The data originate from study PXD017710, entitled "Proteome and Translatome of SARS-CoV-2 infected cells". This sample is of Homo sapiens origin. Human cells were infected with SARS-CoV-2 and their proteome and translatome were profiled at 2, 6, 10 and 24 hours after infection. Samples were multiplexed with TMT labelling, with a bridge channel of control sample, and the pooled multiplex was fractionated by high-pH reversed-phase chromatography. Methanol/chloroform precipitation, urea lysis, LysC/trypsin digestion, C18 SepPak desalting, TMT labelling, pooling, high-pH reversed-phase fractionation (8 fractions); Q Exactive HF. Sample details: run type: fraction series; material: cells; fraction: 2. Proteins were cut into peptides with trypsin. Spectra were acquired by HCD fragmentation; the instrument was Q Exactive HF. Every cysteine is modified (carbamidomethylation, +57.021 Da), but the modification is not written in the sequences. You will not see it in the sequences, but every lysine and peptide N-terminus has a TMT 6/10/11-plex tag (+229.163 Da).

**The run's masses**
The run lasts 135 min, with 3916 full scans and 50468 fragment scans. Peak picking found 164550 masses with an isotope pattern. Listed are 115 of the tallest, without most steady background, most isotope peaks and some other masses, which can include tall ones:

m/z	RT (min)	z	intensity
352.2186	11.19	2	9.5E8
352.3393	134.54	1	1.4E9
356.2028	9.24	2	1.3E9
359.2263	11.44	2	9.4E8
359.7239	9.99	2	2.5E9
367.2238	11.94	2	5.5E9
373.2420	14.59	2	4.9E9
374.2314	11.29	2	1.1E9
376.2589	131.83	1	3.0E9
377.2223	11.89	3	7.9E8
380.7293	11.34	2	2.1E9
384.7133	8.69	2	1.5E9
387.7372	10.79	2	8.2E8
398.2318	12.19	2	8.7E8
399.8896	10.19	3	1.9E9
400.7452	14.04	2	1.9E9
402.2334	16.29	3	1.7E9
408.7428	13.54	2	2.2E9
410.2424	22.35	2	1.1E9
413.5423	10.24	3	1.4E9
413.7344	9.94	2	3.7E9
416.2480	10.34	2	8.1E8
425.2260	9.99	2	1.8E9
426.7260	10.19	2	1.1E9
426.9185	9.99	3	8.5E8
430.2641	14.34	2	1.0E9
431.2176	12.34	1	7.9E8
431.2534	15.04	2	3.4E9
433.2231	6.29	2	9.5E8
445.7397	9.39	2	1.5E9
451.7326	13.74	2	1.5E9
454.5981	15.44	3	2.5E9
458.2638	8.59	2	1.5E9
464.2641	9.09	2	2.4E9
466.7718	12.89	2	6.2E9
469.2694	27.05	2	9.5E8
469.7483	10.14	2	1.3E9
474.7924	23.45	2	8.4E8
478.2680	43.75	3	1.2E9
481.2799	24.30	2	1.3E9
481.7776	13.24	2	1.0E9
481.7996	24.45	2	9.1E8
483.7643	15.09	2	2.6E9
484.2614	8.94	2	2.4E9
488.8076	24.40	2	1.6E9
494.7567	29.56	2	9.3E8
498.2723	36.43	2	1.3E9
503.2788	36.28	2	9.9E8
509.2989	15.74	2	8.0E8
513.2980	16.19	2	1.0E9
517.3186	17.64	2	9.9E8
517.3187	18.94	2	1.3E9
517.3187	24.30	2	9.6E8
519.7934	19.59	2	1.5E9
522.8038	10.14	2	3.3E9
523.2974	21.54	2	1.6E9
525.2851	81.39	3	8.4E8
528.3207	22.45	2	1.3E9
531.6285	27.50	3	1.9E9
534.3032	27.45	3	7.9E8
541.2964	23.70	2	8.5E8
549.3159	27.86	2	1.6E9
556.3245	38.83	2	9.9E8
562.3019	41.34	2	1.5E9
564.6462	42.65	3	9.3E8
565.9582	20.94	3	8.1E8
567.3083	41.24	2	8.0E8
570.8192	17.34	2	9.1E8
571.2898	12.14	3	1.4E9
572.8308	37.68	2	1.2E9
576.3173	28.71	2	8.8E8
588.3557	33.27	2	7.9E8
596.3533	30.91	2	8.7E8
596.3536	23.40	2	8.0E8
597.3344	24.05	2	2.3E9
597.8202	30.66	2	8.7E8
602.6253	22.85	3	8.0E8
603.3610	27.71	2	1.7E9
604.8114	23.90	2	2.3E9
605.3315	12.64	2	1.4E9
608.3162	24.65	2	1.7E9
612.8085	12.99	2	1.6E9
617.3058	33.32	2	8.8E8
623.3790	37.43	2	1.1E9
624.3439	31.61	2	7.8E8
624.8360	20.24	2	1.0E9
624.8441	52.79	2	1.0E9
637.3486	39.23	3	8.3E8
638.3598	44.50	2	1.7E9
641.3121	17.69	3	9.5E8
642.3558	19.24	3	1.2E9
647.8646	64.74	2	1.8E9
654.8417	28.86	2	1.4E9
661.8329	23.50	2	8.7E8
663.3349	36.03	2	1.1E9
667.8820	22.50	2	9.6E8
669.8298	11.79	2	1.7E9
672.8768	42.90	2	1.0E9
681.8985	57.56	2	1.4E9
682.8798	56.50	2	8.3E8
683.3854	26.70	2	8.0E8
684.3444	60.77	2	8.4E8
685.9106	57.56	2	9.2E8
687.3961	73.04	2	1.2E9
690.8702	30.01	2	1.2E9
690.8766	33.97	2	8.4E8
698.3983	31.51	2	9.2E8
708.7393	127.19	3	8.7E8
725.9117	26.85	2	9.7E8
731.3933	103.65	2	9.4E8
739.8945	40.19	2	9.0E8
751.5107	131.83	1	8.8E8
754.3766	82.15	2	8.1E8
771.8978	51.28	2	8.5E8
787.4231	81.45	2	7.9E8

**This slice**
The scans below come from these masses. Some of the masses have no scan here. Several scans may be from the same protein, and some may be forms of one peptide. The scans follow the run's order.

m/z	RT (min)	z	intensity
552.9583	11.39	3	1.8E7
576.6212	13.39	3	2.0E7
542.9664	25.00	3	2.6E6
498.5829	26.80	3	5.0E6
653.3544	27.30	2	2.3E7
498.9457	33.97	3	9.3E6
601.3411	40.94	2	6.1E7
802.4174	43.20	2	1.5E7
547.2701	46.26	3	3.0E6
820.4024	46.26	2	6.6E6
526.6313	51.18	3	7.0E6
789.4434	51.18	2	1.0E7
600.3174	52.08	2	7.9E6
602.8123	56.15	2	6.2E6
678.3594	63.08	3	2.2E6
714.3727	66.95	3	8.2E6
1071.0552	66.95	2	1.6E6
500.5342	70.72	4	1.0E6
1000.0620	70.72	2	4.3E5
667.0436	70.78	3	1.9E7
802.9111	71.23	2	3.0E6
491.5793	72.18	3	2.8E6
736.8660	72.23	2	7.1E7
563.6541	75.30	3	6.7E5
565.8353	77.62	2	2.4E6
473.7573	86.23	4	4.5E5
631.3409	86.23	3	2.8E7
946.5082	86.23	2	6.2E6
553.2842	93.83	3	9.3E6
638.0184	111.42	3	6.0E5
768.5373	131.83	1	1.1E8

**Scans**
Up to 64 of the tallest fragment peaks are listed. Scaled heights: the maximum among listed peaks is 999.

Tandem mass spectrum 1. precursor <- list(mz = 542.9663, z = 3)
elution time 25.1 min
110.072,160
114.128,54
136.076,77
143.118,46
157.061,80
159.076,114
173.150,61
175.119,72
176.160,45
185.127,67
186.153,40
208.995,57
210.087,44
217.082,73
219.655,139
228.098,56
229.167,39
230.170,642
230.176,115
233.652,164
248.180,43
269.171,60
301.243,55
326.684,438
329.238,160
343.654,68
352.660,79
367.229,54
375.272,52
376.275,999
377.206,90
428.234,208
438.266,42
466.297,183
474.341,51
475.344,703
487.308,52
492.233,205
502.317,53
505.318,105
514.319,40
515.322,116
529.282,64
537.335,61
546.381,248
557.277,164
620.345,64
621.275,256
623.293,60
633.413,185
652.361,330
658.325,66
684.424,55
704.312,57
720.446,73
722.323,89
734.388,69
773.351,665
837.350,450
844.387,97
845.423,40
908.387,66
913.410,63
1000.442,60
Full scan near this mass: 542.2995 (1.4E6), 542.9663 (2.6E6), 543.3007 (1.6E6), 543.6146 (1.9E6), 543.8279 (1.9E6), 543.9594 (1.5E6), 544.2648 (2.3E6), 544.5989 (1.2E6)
Sequences that fit: {"VHADIQNDEK": 0.99}
Protein: Serine/threonine-protein kinase SMG1 (SMG1, Q96Q15) (or a close relative)
Annotated peaks: H immonium 110.072; cleaved tag 230.170; b2++ 233.652; b3++ 269.171; a1 301.243; b4++ 326.684; b1 329.238; y1 376.275; b2 466.297; y2-H2O 487.308; y2 505.318; b3 537.335; y3 620.345; b4 652.361; y4 734.388; y5-NH3 845.423
Likely interfering peptide: M(+15.99)DETDASSAVK (3+), giving y2 475.344; b2 492.233; y3 546.381; b3 621.275; y4 633.413; y5 720.446; b4 722.323; b5 837.350; b6 908.387

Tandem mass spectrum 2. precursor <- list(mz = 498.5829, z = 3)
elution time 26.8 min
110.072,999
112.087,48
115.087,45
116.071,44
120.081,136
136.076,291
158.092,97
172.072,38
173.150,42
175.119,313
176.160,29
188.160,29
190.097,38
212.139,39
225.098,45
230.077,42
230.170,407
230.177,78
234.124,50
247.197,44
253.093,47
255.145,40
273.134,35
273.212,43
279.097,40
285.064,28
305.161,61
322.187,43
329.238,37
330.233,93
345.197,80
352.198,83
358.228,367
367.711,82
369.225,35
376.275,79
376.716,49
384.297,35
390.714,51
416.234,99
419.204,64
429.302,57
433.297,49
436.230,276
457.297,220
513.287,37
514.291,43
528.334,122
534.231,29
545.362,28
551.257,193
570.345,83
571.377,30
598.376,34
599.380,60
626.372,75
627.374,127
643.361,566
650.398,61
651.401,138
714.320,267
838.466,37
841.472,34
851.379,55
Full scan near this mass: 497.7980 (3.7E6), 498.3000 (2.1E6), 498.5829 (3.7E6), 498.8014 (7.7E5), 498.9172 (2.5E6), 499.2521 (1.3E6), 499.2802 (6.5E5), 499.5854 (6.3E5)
Sequences that fit: {"QVADHYDNFR": 0.99}
Protein: Methionine--tRNA ligase, mitochondrial (MARS2, Q96GW9)
Annotated peaks: H immonium 110.072; R-NH3 immonium 112.087; F immonium 120.081; Y immonium 136.076; y1-NH3 158.092; y1 175.119; int. DH-CO 225.098; int. DN 230.077; cleaved tag 230.170; int. DH 253.093; int. YD 279.097; y2-NH3 305.161; y2 322.187; a1 330.233; b1 358.228; b5++ 390.714; y3-NH3 419.204; a2 429.302; y3 436.230; b2 457.297; b3 528.334; y4-NH3 534.231; y4 551.257; b4 643.361; y5 714.320; y6 851.379
Likely interfering peptide: DAPLPPR (2+), giving y3 369.225; b2 416.234; b3 513.287; b4 626.372; y6 650.398

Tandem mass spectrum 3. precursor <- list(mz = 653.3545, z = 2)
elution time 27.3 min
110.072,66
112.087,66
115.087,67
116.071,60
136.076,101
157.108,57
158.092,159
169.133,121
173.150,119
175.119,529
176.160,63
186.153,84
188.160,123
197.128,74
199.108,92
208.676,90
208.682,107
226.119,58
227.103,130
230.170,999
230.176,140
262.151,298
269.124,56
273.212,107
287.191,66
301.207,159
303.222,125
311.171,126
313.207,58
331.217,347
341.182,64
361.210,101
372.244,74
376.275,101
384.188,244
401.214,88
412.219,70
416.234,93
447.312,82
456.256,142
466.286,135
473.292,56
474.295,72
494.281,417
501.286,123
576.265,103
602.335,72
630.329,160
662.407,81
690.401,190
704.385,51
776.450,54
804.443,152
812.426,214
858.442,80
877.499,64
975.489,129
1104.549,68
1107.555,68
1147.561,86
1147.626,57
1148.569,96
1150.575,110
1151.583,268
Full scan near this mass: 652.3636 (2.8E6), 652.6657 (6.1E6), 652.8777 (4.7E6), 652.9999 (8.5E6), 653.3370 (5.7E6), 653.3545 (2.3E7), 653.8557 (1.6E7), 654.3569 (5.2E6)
Sequences that fit: {"TYPVNTPER": 0.99}
Protein: DnaJ homolog subfamily C member 2 (DNAJC2, Q99543)
Annotated peaks: R-NH3 immonium 112.087; Y immonium 136.076; y1-H2O 157.108; y1-NH3 158.092; y1 175.119; cleaved tag 230.170; a1 303.222; int. PVN 311.171; b1 331.217; y3-NH3 384.188; y3 401.214; int. PVNT 412.219; a2 466.286; b2 494.281; a4 662.407; b4 690.401; a5 776.450; b5 804.443; y7 812.426; y8 975.489

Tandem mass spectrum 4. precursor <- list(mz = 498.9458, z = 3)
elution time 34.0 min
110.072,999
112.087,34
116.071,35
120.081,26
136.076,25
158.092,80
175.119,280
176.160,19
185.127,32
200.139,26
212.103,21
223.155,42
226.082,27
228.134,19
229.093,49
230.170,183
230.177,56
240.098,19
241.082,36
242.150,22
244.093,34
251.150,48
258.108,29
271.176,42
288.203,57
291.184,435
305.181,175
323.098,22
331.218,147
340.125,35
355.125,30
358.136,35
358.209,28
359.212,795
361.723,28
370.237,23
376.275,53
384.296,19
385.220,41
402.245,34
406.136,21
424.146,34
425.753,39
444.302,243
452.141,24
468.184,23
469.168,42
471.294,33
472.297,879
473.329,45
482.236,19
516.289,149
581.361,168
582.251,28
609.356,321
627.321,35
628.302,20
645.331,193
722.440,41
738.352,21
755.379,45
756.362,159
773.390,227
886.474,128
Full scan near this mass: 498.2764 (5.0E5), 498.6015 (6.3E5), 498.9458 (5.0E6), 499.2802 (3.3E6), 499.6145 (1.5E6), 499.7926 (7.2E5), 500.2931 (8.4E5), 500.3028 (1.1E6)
Sequences that fit: {"ELHLQENNIR": 0.99}
Protein: Leucine-rich repeat transmembrane protein FLRT3 (FLRT3, Q9NZU0)
Annotated peaks: H immonium 110.072; R-NH3 immonium 112.087; y1-NH3 158.092; y1 175.119; int. NI-CO 200.139; int. LH-CO 223.155; int. EN-H2O 226.082; int. NI 228.134; int. NN 229.093; cleaved tag 230.170; int. QE-H2O 240.098; int. LQ 242.150; int. EN 244.093; int. LH 251.150; int. QE 258.108; y2-NH3 271.176; y2 288.203; b3++ 305.181; a1 331.218; int. ENN-H2O 340.125; int. ENN 358.136; b1 359.212; b4++ 361.723; y3-NH3 385.220; y3 402.245; b5++ 425.753; a2 444.302; b2 472.297; y4 516.289; a3 581.361; b3 609.356; y5-H2O 627.321; y5-NH3 628.302; y5 645.331; b4 722.440; y6-H2O 755.379; y6-NH3 756.362; y6 773.390; y7 886.474

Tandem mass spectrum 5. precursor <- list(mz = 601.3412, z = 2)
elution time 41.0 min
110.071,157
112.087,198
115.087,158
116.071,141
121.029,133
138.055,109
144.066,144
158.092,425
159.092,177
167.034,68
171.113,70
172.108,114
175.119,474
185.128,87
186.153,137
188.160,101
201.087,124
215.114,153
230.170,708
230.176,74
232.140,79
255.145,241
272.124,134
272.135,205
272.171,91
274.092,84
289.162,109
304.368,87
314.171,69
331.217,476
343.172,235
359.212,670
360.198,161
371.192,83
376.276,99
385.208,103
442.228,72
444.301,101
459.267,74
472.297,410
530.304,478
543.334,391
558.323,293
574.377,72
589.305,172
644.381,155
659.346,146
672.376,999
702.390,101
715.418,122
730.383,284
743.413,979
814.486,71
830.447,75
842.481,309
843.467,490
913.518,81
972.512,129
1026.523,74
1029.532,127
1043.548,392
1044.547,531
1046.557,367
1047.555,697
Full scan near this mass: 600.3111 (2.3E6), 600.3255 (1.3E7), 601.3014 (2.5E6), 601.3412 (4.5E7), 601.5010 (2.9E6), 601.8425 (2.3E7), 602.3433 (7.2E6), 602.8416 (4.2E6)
Sequences that fit: {"ELAEAVAGGR": 0.99}
Protein: SUMO-activating enzyme subunit 2 (UBA2, Q9UBT2)
Annotated peaks: R-NH3 immonium 112.087; y1-NH3 158.092; int. AV 171.113; y1 175.119; int. LA 185.128; int. AE 201.087; y2-NH3 215.114; cleaved tag 230.170; y2 232.140; int. AEA 272.124; y3-NH3 272.135; y3 289.162; int. LAE 314.171; a1 331.217; y4-NH3 343.172; b1 359.212; y4 360.198; int. AEAV 371.192; int. LAEA 385.208; a2 444.301; y5 459.267; b2 472.297; y6 530.304; b3 543.334; a4 644.381; y7 659.346; b4 672.376; a5 715.418; y8 730.383; b5 743.413; a6 814.486; b6 842.481; y9 843.467; b7 913.518

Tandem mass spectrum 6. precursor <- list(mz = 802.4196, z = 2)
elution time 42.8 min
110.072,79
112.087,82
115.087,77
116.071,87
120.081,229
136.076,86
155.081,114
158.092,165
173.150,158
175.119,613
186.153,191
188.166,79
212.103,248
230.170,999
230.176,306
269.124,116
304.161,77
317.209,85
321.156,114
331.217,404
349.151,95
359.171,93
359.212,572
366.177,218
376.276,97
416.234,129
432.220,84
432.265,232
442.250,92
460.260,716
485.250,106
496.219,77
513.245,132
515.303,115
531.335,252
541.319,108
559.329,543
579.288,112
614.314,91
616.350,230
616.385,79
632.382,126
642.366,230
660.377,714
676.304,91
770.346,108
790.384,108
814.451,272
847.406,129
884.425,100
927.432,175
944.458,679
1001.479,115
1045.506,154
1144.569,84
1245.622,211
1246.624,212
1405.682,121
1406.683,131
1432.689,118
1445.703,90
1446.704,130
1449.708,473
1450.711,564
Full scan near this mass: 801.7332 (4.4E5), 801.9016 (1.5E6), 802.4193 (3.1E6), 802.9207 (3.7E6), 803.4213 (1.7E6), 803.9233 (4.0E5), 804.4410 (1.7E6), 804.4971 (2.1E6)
Sequences that fit: {"ETVTPGPNFQER": 0.99}
Protein: Palmdelphin (PALMD, Q9NP74)
Annotated peaks: R-NH3 immonium 112.087; F immonium 120.081; int. PG 155.081; y1-NH3 158.092; y1 175.119; int. PN 212.103; cleaved tag 230.170; int. GPN 269.124; y2 304.161; a1 331.217; int. PNF 359.171; b1 359.212; int. PGPN 366.177; y3 432.220; a2 432.265; b2-H2O 442.250; b2 460.260; int. PGPNF 513.245; a3 531.335; b3-H2O 541.319; b3 559.329; y4 579.288; y11-H2O++ 614.314; a4 632.382; b4-H2O 642.366; b4 660.377; y5-NH3 676.304; y6 790.384; b6 814.451; y7 847.406; y8-NH3 927.432; y8 944.458; y9 1045.506; y10 1144.569; y11 1245.622; y11 iso1 1246.624

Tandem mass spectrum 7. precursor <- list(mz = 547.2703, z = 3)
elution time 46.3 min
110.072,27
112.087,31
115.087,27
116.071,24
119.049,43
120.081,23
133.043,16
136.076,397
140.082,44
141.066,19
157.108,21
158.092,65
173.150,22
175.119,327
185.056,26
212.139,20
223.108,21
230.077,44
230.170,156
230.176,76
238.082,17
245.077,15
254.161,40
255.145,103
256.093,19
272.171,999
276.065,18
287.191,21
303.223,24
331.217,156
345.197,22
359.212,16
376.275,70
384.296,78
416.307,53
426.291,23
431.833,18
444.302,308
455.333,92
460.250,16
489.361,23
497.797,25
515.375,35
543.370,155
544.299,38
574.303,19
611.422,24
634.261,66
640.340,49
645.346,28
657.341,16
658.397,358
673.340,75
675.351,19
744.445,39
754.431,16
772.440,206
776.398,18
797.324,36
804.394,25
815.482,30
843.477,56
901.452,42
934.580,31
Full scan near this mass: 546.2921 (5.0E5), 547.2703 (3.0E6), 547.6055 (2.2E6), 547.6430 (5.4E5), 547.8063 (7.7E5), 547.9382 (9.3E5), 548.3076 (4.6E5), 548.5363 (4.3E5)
Sequences that fit: {"TLVDNAYSCDPR": 0.99}
Protein: DnaJ homolog subfamily C member 2 (DNAJC2, Q99543)
Annotated peaks: R-NH3 immonium 112.087; C(cam) immonium 133.043; Y immonium 136.076; y1-H2O 157.108; y1-NH3 158.092; y1 175.119; int. DN 230.077; cleaved tag 230.170; y2-H2O 254.161; y2-NH3 255.145; y2 272.171; int. CD 276.065; a1 303.223; b1 331.217; a2 416.307; b2-H2O 426.291; b2 444.302; a3 515.375; b3 543.370; y5 634.261; b4 658.397; a5 744.445; b5-H2O 754.431; b5 772.440; y6 797.324; a6 815.482; b6 843.477

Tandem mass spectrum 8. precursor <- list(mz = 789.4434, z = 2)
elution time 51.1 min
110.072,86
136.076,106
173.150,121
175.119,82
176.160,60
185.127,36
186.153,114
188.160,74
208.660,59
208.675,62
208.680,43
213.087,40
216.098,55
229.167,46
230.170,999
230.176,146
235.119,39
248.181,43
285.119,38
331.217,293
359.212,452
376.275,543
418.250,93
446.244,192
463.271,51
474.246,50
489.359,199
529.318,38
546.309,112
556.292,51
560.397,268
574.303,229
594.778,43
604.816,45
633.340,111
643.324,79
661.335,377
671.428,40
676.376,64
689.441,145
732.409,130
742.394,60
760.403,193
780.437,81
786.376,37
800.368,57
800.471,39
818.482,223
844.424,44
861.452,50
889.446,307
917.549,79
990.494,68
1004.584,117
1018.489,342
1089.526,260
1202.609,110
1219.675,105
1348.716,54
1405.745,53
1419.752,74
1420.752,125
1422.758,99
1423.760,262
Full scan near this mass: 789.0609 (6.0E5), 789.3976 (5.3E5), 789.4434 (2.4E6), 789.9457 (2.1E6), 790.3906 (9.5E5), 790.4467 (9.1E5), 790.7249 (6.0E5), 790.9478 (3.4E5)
Sequences that fit: {"ESQSVEEALK": 0.99}
Protein: GMP synthase [glutamine-hydrolyzing] (GMPS, P49915)
Annotated peaks: int. AL 185.127; int. SQ 216.098; cleaved tag 230.170; a1 331.217; b1 359.212; y1 376.275; a2 418.250; b2 446.244; y2 489.359; a3 546.309; b3-H2O 556.292; y3 560.397; b3 574.303; a4 633.340; b4-H2O 643.324; b4 661.335; y4-H2O 671.428; y4 689.441; a5 732.409; b5-H2O 742.394; b5 760.403; parent-H2O++ 780.437; y5-H2O 800.471; y5 818.482; a6 861.452; b6 889.446; y6 917.549; a7 990.494; y7 1004.584; b7 1018.489; b8 1089.526; b9 1202.609; y9 1219.675

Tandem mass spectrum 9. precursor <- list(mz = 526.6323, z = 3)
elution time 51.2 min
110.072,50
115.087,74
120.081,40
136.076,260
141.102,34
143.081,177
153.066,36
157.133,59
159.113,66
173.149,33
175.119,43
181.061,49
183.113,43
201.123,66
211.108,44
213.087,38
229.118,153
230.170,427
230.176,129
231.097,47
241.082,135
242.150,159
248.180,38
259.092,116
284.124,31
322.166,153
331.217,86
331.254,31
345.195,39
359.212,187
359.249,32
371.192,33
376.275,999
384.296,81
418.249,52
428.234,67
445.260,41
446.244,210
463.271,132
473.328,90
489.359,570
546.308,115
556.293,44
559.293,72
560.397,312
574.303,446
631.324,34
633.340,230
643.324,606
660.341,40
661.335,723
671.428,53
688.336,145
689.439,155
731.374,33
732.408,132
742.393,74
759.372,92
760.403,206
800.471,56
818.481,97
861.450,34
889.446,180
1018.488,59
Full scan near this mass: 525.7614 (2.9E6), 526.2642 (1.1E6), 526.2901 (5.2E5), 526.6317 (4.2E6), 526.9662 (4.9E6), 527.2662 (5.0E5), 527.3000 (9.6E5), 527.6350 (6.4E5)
The same neutral mass as scan 8, at another charge and at about the same time. The peaks in common include that scan's b5, b6, b7, y1, y2, y3, y4 and y5.
Sequences that fit: {"ESQSVEEALK": 0.99}
Protein: GMP synthase [glutamine-hydrolyzing] (GMPS, P49915)
Annotated peaks: int. VE-CO 201.123; int. VE-H2O 211.108; int. VE 229.118; cleaved tag 230.170; int. EE-CO 231.097; int. EE-H2O 241.082; int. EE 259.092; a1 331.217; b1 359.212; y1-NH3 359.249; y1 376.275; a2 418.249; b2-H2O 428.234; b2 446.244; y2 489.359; a3 546.308; b3-H2O 556.293; y3 560.397; b3 574.303; a4 633.340; b4-H2O 643.324; b4 661.335; y4-H2O 671.428; y4 689.439; a5 732.408; b5-H2O 742.393; b5 760.403; y5-H2O 800.471; y5 818.481; a6 861.450; b6 889.446; b7 1018.488

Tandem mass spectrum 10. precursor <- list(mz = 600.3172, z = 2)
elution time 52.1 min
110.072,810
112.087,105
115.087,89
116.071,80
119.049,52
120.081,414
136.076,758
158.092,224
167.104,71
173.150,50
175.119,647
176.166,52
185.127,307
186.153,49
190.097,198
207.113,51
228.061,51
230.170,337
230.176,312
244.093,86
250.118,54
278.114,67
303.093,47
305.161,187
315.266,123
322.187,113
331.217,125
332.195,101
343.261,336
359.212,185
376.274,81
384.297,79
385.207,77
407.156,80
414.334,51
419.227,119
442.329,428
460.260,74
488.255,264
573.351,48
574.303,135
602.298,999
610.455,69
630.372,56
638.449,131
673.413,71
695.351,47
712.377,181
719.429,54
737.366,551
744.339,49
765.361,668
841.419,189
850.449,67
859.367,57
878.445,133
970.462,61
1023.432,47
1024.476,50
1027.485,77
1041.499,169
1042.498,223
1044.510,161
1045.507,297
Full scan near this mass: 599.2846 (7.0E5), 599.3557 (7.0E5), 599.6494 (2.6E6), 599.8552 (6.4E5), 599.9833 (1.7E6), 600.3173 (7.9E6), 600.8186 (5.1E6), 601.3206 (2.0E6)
Sequences that fit: {"EENYIFR": 0.99}
Protein: Methionine--tRNA ligase, mitochondrial (MARS2, Q96GW9)
Annotated peaks: R-NH3 immonium 112.087; F immonium 120.081; Y immonium 136.076; y1-NH3 158.092; y1 175.119; cleaved tag 230.170; int. EN 244.093; int. NY-CO 250.118; int. NY 278.114; y2-NH3 305.161; y2 322.187; a1 331.217; b1 359.212; int. ENY 407.156; a2 460.260; b2 488.255; a3 574.303; b3 602.298; y5-NH3 695.351; y5 712.377; a4 737.366; b4 765.361; y6 841.419; a5 850.449; b5 878.445

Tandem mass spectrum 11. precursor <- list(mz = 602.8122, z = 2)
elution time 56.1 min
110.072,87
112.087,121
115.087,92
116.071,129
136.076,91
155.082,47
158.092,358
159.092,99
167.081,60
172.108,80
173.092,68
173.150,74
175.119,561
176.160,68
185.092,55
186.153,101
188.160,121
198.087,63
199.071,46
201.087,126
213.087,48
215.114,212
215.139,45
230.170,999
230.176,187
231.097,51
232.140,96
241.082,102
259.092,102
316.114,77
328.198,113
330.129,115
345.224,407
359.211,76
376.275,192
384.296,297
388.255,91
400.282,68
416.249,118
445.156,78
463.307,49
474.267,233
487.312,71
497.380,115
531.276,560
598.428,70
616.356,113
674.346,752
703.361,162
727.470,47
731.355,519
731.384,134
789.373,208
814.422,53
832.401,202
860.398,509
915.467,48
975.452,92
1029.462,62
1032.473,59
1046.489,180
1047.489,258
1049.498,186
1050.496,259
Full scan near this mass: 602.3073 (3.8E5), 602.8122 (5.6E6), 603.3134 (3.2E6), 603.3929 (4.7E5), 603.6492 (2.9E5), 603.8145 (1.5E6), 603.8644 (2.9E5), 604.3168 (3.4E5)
Sequences that fit: {"WDAEELGR": 0.99}
Protein: NBAS subunit of NRZ tethering complex (NBAS, A2RRP1)
Annotated peaks: R-NH3 immonium 112.087; y1-NH3 158.092; W immonium 159.092; int. AE-CO 173.092; y1 175.119; int. AE 201.087; y2-NH3 215.114; cleaved tag 230.170; int. EE-CO 231.097; y2 232.140; int. EE-H2O 241.082; int. EE 259.092; int. DAE 316.114; y3-NH3 328.198; int. AEE 330.129; y3 345.224; a1 388.255; b1 416.249; int. DAEE 445.156; y4 474.267; b2 531.276; y6 674.346; a4 703.361; b4 731.355; y7 789.373; a5 832.401; b5 860.398

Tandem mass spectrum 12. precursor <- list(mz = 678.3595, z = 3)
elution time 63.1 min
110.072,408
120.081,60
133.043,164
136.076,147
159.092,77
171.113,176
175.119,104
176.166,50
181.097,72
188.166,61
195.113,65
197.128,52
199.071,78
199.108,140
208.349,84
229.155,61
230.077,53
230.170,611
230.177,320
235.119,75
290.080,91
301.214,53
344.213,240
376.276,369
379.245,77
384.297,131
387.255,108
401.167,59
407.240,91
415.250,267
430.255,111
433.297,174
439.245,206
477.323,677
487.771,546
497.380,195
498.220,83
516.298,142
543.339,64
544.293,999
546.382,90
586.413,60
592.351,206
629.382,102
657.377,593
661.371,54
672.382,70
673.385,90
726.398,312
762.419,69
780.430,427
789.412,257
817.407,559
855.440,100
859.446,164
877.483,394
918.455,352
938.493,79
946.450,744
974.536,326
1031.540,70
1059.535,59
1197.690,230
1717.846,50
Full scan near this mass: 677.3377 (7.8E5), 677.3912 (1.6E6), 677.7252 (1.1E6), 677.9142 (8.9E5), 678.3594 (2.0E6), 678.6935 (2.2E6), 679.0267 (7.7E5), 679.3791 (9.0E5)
Sequences that fit: {"NAELCEIPPTSDTK": 0.99}
Protein: UBX domain-containing protein 4 (UBXN4, Q92575)
Annotated peaks: C(cam) immonium 133.043; int. PT-CO 171.113; int. PT-H2O 181.097; int. PP 195.113; int. PT 199.108; cleaved tag 230.170; int. CE 290.080; b1 344.213; y1 376.276; a2 387.255; int. PTSD 401.167; b2 415.250; y6++ 439.245; y2 477.323; y7++ 487.771; int. PPTSD 498.220; a3 516.298; b3 544.293; y3 592.351; a4 629.382; b4 657.377; y4-H2O 661.371; y5-H2O 762.419; y5 780.430; a5 789.412; b5 817.407; y6 877.483; a6 918.455; b6 946.450; y7 974.536; a7 1031.540; b7 1059.535

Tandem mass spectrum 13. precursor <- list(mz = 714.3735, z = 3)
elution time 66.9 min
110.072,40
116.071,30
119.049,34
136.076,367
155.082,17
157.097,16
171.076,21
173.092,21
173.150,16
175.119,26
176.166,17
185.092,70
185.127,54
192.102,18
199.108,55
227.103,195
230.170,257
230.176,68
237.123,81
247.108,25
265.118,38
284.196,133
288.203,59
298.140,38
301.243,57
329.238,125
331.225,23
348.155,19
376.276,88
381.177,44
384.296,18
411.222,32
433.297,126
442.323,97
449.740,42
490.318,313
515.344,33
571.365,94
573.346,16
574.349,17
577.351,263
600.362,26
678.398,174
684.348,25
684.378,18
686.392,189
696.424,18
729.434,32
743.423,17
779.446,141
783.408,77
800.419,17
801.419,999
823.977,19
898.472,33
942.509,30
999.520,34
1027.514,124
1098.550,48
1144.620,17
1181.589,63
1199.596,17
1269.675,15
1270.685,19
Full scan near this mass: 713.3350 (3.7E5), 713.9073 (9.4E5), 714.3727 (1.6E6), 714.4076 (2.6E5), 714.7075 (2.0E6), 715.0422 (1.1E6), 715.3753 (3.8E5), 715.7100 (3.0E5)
Sequences that fit: {"VLEDDPEATYTTSGGK": 0.99}
Protein: Ephrin type-A receptor 2 (EPHA2, P29317)
Annotated peaks: Y immonium 136.076; int. AT-H2O 155.082; int. AT 173.092; int. PE-CO 199.108; int. PE 227.103; cleaved tag 230.170; int. TY-CO 237.123; int. TY-H2O 247.108; int. TY 265.118; int. PEA 298.140; a1 301.243; b1 329.238; y1 376.276; y2 433.297; b2 442.323; y3 490.318; b3 571.365; y4 577.351; y5 678.398; b4 686.392; y6 779.446; b5-H2O 783.408; b5 801.419; b6 898.472; y7 942.509; a7 999.520; b7 1027.514; b8 1098.550; b9-H2O 1181.589; b9 1199.596

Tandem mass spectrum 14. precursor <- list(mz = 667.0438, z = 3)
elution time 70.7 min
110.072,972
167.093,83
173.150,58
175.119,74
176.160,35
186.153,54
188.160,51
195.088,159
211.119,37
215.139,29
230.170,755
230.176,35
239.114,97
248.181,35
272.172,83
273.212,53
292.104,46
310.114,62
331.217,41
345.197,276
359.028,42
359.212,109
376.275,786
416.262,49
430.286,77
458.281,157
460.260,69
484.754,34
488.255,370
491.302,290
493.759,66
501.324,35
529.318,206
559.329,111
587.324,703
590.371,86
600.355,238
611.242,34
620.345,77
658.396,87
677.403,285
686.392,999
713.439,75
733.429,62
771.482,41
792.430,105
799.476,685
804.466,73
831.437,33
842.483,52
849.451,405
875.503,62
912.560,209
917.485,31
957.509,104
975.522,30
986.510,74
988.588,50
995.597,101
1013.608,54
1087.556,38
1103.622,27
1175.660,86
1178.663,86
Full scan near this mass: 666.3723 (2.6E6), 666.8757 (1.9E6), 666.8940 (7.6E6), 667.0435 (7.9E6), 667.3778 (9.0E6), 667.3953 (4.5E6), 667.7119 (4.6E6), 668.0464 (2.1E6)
Sequences that fit: {"EEVVLLTHGDSVDK": 0.99}
Protein: GMP synthase [glutamine-hydrolyzing] (GMPS, P49915)
Annotated peaks: H immonium 110.072; int. HG-CO 167.093; int. HG 195.088; int. TH-CO 211.119; int. LT 215.139; cleaved tag 230.170; int. TH 239.114; int. HGD 310.114; a1 331.217; b1 359.212; y1 376.275; a2 460.260; y7-H2O++ 484.754; b2 488.255; y2 491.302; y7++ 493.759; a3 559.329; b3 587.324; y3 590.371; a4 658.396; y4 677.403; b4 686.392; a5 771.482; y5 792.430; b5 799.476; y6-H2O 831.437; y6 849.451; b6 912.560; y7 986.510; b7-H2O 995.597; b7 1013.608; y8 1087.556
Likely interfering peptide: DLAALEDK (2+), giving b2 458.281; b3 529.318; b4 600.355; y3 620.345; b5 713.439; y4 733.429; y5 804.466; b6 842.483; y6 875.503; b7 957.509; y7 988.588

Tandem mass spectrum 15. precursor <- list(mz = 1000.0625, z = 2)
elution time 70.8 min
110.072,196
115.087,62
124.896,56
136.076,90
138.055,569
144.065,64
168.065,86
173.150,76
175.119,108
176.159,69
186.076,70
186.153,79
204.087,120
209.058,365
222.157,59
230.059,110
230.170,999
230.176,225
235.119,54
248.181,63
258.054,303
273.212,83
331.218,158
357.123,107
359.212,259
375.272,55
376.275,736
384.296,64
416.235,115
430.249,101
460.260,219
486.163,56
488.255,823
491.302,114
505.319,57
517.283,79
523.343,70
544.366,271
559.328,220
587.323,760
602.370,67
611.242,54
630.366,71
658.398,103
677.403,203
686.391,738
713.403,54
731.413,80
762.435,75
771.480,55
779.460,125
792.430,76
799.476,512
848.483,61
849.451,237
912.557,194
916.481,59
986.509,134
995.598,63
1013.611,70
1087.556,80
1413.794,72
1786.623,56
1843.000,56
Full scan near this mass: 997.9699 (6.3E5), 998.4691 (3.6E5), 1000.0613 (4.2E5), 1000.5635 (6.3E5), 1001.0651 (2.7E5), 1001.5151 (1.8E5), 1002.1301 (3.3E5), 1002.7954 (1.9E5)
Same neutral mass as scan 14, at another charge and at about the same time. The peaks in common include that scan's b7, y1, y2, y4, y5, y6, y7 and y8.
Sequences that fit: {"EEVVLLTHGDSVDK": 0.99}
Protein: GMP synthase [glutamine-hydrolyzing] (GMPS, P49915)
Annotated peaks: H immonium 110.072; cleaved tag 230.170; a1 331.218; b1 359.212; y1 376.275; a2 460.260; b2 488.255; y2 491.302; a3 559.328; b3 587.323; a4 658.398; y4 677.403; b4 686.391; a5 771.480; y5 792.430; b5 799.476; y6 849.451; b6 912.557; y7 986.509; b7-H2O 995.598; b7 1013.611; y8 1087.556

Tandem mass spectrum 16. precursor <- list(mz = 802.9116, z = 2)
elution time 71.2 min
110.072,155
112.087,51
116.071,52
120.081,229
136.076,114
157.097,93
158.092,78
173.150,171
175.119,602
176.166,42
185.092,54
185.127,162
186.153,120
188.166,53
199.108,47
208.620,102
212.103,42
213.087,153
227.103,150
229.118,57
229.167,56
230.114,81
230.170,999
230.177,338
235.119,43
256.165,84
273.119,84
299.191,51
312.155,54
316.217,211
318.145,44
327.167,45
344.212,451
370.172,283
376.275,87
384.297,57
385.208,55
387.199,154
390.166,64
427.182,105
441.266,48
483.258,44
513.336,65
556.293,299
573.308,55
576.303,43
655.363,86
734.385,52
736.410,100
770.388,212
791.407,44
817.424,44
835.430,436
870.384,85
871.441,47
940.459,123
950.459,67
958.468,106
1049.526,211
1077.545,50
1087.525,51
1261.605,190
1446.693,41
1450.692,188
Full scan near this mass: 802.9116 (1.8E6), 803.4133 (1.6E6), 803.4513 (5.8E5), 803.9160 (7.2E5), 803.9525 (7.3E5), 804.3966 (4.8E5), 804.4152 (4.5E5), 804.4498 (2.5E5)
Sequences that fit: {"NPDVDTSFLPDR": 0.99}
Protein: Protein FAM50A (FAM50A, Q14320) (or a close relative)
Annotated peaks: R-NH3 immonium 112.087; F immonium 120.081; y1-NH3 158.092; y1 175.119; int. PD-CO 185.092; int. PD 213.087; cleaved tag 230.170; y2-NH3 273.119; int. PDV 312.155; a1 316.217; b1 344.212; y3-NH3 370.172; y3 387.199; int. PDVD 427.182; b2 441.266; y4-NH3 483.258; b3 556.293; b4 655.363; y6 734.385; b5 770.388; y7-H2O 817.424; y7 835.430; b6 871.441; b7-H2O 940.459; y8 950.459; b7 958.468; y9 1049.526; b8-H2O 1087.525; y11 1261.605

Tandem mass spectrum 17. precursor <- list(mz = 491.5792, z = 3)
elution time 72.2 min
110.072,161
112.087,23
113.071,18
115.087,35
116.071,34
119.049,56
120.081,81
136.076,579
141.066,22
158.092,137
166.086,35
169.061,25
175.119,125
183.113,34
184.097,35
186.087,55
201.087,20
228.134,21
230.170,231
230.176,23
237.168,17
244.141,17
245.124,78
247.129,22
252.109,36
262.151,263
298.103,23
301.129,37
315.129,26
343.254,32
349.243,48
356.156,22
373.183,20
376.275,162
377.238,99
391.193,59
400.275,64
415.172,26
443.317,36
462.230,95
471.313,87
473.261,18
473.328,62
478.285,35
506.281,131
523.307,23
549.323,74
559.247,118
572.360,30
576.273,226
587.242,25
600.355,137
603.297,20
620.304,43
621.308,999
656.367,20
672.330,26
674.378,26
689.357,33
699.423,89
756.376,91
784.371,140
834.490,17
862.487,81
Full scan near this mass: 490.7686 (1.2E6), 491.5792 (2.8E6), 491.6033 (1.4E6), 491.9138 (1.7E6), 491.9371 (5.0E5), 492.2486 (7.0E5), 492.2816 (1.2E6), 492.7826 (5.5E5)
Sequences that fit: {"FEDYLNAESR": 0.99}
Protein: Septin-7 (SEPTIN7, Q16181)
Annotated peaks: R-NH3 immonium 112.087; F immonium 120.081; Y immonium 136.076; y1-NH3 158.092; y1 175.119; int. NA 186.087; int. AE 201.087; int. LN 228.134; cleaved tag 230.170; y2-H2O 244.141; y2-NH3 245.124; y2 262.151; int. NAE 315.129; a1 349.243; y3-H2O 373.183; b1 377.238; y3 391.193; y4 462.230; a2 478.285; b2 506.281; y5-NH3 559.247; y5 576.273; b3-H2O 603.297; b3 621.308; y6-NH3 672.330; y6 689.357; a4 756.376; b4 784.371

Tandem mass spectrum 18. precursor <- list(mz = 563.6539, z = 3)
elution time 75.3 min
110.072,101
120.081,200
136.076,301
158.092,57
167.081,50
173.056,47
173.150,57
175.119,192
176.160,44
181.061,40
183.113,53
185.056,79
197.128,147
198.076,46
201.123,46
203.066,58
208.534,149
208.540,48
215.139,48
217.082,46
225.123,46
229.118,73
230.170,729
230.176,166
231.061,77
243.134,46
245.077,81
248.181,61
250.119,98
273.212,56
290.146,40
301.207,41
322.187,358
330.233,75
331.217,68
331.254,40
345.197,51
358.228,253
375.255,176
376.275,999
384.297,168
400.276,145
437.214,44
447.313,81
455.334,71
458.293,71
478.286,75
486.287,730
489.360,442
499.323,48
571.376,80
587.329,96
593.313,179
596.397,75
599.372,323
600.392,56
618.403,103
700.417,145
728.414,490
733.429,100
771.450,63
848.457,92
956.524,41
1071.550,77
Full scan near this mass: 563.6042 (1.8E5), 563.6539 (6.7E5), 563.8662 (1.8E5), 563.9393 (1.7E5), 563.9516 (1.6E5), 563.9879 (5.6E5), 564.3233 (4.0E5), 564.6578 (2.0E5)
Sequences that fit: {"QQLELDDELK": 0.99}
Protein: Beclin-1 (BECN1, Q14457)
Annotated peaks: int. LD-CO 201.123; int. DD-CO 203.066; int. LE-CO 215.139; int. DE-CO 217.082; int. LE-H2O 225.123; int. LD 229.118; cleaved tag 230.170; int. DD 231.061; int. LE 243.134; int. DE 245.077; a1 330.233; b1 358.228; y1 376.275; a2 458.293; b2 486.287; y2 489.360; a3 571.376; b3 599.372; y3-H2O 600.392; y3 618.403; a4 700.417; b4 728.414; y4 733.429; y5 848.457; b6 956.524; b7 1071.550

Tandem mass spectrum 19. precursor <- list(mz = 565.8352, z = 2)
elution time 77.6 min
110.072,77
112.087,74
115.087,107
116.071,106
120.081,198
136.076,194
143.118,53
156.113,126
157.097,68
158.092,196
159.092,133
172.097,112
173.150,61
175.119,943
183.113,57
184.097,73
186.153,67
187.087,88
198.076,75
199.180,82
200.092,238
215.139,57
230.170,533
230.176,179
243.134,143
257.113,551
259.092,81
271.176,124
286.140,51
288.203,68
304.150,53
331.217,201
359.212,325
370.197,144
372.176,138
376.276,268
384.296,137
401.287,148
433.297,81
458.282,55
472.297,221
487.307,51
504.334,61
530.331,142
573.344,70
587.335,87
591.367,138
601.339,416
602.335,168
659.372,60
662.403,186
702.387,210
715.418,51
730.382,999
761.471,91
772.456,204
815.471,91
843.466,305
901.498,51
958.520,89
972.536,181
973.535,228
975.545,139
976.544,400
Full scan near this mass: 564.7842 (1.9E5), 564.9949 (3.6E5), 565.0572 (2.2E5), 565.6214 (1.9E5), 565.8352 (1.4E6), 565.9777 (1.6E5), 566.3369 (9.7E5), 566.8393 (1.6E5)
Sequences that fit: {"ELEELLR": 0.50, "EIEELLR": 0.50}
The sequence fits with Ile and with Leu.
Protein: BTB/POZ domain-containing protein 16 (BTBD16, Q32M84) (or a close relative)
Annotated peaks (first sequence): R-NH3 immonium 112.087; y1-NH3 158.092; y1 175.119; cleaved tag 230.170; y2-NH3 271.176; y2 288.203; a1 331.217; b1 359.212; int. LEE 372.176; y3 401.287; b2 472.297; y4 530.331; a3 573.344; b3 601.339; y5 659.372; a4 702.387; b4 730.382; y6 772.456; a5 815.471; b5 843.466

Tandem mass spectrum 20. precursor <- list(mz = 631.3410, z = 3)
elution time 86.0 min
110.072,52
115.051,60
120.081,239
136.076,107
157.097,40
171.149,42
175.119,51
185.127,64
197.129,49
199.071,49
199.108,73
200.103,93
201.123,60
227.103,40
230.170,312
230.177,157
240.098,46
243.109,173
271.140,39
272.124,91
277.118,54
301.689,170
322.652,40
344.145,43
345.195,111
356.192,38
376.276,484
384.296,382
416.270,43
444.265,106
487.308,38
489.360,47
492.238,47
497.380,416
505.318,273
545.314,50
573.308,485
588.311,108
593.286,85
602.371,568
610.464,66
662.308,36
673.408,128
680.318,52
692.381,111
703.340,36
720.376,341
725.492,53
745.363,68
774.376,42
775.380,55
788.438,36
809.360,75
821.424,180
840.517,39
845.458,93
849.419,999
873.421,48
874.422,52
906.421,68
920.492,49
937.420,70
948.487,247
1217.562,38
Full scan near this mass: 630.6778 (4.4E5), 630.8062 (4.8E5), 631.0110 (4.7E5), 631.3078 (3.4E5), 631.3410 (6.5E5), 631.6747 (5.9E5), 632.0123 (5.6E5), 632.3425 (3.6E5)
Sequences that fit: {"DVEFEVVGDAPEK": 0.99}
Protein: SUMO-activating enzyme subunit 2 (UBA2, Q9UBT2)
Annotated peaks: F immonium 120.081; int. VG 157.097; int. PE-CO 199.108; int. PE 227.103; cleaved tag 230.170; int. VGD 272.124; int. EF 277.118; y3++ 301.689; b1 345.195; y1 376.276; a2 416.270; b2 444.265; y2-H2O 487.308; y2 505.318; a3 545.314; b3 573.308; y3 602.371; y4 673.408; a4 692.381; b4 720.376; y5 788.438; a5 821.424; y6 845.458; b5 849.419; a6 920.492; b6 948.487

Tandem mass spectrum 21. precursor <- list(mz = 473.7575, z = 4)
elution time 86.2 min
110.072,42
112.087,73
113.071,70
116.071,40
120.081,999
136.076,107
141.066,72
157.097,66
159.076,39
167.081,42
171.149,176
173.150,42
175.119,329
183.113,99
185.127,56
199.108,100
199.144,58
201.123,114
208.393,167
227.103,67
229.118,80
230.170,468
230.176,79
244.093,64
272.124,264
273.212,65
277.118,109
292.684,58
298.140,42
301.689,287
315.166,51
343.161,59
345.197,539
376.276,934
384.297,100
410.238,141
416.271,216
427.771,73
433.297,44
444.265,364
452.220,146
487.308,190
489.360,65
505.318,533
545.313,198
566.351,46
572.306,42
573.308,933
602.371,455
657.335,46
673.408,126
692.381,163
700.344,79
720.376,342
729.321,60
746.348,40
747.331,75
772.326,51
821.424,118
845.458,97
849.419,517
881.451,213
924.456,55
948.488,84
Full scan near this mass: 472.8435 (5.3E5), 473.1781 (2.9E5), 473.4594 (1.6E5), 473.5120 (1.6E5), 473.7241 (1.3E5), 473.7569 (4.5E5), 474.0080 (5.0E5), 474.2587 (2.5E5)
The same neutral mass as scan 20, at another charge and at about the same time. The peaks in common include scan 20's b5, b6, y1, y2, y3, y3++, y4 and y6.
Sequences that fit: {"DVEFEVVGDAPEK": 0.99}
Protein: SUMO-activating enzyme subunit 2 (UBA2, Q9UBT2)
Annotated peaks: F immonium 120.081; int. VG 157.097; int. VV-CO 171.149; int. PE-CO 199.108; int. VV 199.144; int. VE-CO 201.123; int. PE 227.103; int. VE 229.118; cleaved tag 230.170; int. GDA 244.093; int. VGD 272.124; int. EF 277.118; y3-H2O++ 292.684; int. APE 298.140; y3++ 301.689; int. VGDA 343.161; b1 345.197; y1 376.276; a2 416.271; b2 444.265; y2-H2O 487.308; y2 505.318; a3 545.313; b3 573.308; y3 602.371; y4 673.408; a4 692.381; b4 720.376; a5 821.424; y6 845.458; b5 849.419; b6 948.488

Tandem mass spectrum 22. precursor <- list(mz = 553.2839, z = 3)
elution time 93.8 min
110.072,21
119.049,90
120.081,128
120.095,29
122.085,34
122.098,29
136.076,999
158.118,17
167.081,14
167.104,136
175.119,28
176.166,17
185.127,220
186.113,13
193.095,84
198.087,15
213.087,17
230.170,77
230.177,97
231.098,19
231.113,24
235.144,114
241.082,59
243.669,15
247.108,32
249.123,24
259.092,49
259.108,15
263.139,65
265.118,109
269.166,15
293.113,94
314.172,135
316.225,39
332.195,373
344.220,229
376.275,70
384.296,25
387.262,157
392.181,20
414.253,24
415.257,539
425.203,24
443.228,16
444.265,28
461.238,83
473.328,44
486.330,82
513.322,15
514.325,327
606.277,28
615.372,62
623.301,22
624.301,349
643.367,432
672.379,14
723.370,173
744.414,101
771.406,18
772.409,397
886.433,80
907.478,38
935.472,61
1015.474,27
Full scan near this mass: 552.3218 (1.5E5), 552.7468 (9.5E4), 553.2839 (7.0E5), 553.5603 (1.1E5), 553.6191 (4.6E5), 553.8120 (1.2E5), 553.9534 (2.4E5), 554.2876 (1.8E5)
Sequences that fit: unassigned

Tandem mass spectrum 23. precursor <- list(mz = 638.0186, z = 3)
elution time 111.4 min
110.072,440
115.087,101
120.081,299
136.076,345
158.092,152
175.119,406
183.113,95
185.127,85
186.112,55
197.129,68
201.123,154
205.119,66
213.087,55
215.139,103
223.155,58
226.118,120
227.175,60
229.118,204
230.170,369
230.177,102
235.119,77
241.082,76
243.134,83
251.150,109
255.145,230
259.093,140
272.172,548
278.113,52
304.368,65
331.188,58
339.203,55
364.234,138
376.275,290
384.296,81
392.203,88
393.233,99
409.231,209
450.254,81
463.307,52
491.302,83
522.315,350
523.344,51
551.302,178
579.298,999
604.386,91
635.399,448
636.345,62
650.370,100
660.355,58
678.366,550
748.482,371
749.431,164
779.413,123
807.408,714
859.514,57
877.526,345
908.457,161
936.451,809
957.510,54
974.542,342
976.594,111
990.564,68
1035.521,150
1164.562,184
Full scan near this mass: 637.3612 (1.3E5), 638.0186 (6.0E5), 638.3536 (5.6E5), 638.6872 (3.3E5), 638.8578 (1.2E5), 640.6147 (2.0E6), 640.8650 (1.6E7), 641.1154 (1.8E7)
Sequences that fit: {"YGEVEEVEILLHPR": 0.99}
Protein: Histone-lysine N-methyltransferase SETD1A (SETD1A, O15047)
Annotated peaks: H immonium 110.072; Y immonium 136.076; y1-NH3 158.092; y1 175.119; int. EV-CO 201.123; y3++ 205.119; int. EI-CO 215.139; int. LH-CO 223.155; int. IL 227.175; int. EV 229.118; cleaved tag 230.170; int. HP 235.119; int. EE-H2O 241.082; int. EI 243.134; int. LH 251.150; y2-NH3 255.145; int. EE 259.093; y2 272.172; int. LLH 364.234; y3-NH3 392.203; b1 393.233; y3 409.231; b2 450.254; y4 522.315; a3 551.302; b3 579.298; y5 635.399; a4 650.370; b4-H2O 660.355; b4 678.366; y6 748.482; a5 779.413; b5 807.408; y7-H2O 859.514; y7 877.526; a6 908.457; b6 936.451; y8 976.594; b7 1035.521; b8 1164.562

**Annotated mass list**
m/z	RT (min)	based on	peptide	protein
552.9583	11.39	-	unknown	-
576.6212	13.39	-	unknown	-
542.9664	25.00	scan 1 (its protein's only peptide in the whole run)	VHADIQNDEK	SMG1 (or a close relative) (rests on one peptide)
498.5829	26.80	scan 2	QVADHYDNFR	MARS2
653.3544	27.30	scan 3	TYPVNTPER	DNAJC2
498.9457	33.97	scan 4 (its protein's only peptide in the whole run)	ELHLQENNIR	FLRT3 (rests on one peptide)
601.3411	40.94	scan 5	ELAEAVAGGR	UBA2
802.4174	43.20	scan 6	ETVTPGPNFQER	PALMD
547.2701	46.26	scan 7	TLVDNAYSCDPR	DNAJC2
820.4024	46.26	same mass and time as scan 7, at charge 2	TLVDNAYSCDPR	DNAJC2
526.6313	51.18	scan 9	ESQSVEEALK	GMPS
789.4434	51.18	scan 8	ESQSVEEALK	GMPS
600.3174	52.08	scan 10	EENYIFR	MARS2
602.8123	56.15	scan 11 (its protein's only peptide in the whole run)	WDAEELGR	NBAS (rests on one peptide)
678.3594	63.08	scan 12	NAELCEIPPTSDTK	UBXN4
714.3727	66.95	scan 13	VLEDDPEATYTTSGGK	EPHA2
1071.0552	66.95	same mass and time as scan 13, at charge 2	VLEDDPEATYTTSGGK	EPHA2
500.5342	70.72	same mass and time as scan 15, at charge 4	EEVVLLTHGDSVDK	GMPS
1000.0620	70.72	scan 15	EEVVLLTHGDSVDK	GMPS
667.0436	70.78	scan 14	EEVVLLTHGDSVDK	GMPS
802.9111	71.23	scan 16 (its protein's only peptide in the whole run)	NPDVDTSFLPDR	FAM50A (or a close relative) (rests on one peptide)
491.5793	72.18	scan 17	FEDYLNAESR	SEPTIN7
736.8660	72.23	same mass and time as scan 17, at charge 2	FEDYLNAESR	SEPTIN7
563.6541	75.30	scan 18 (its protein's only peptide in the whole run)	QQLELDDELK	BECN1 (rests on one peptide)
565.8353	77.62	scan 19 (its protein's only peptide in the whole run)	ELEELLR (I or L uncertain)	BTBD16 (or a close relative) (rests on one peptide)
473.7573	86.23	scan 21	DVEFEVVGDAPEK	UBA2
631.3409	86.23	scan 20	DVEFEVVGDAPEK	UBA2
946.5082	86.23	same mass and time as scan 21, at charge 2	DVEFEVVGDAPEK	UBA2
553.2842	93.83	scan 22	unknown	-
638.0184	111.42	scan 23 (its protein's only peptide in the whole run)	YGEVEEVEILLHPR	SETD1A (rests on one peptide)
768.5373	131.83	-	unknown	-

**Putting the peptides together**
- Scans 2 and 10: 2 peptides of Methionine--tRNA ligase, mitochondrial (MARS2, Q96GW9). These scans cover residues 208-214 and 459-468 of its 593 residues.
- Scans 3 and 7: 2 peptides of DnaJ homolog subfamily C member 2 (DNAJC2, Q99543). These scans cover residues 268-279 and 568-576 of its 621 residues.
- Scans 5, 20 and 21: 2 peptides of SUMO-activating enzyme subunit 2 (UBA2, Q9UBT2). These scans cover residues 10-19 and 541-553 of its 640 residues.
- Scans 8, 9, 14 and 15: 2 peptides of GMP synthase [glutamine-hydrolyzing] (GMPS, P49915). These scans cover residues 146-159 and 279-288 of its 693 residues.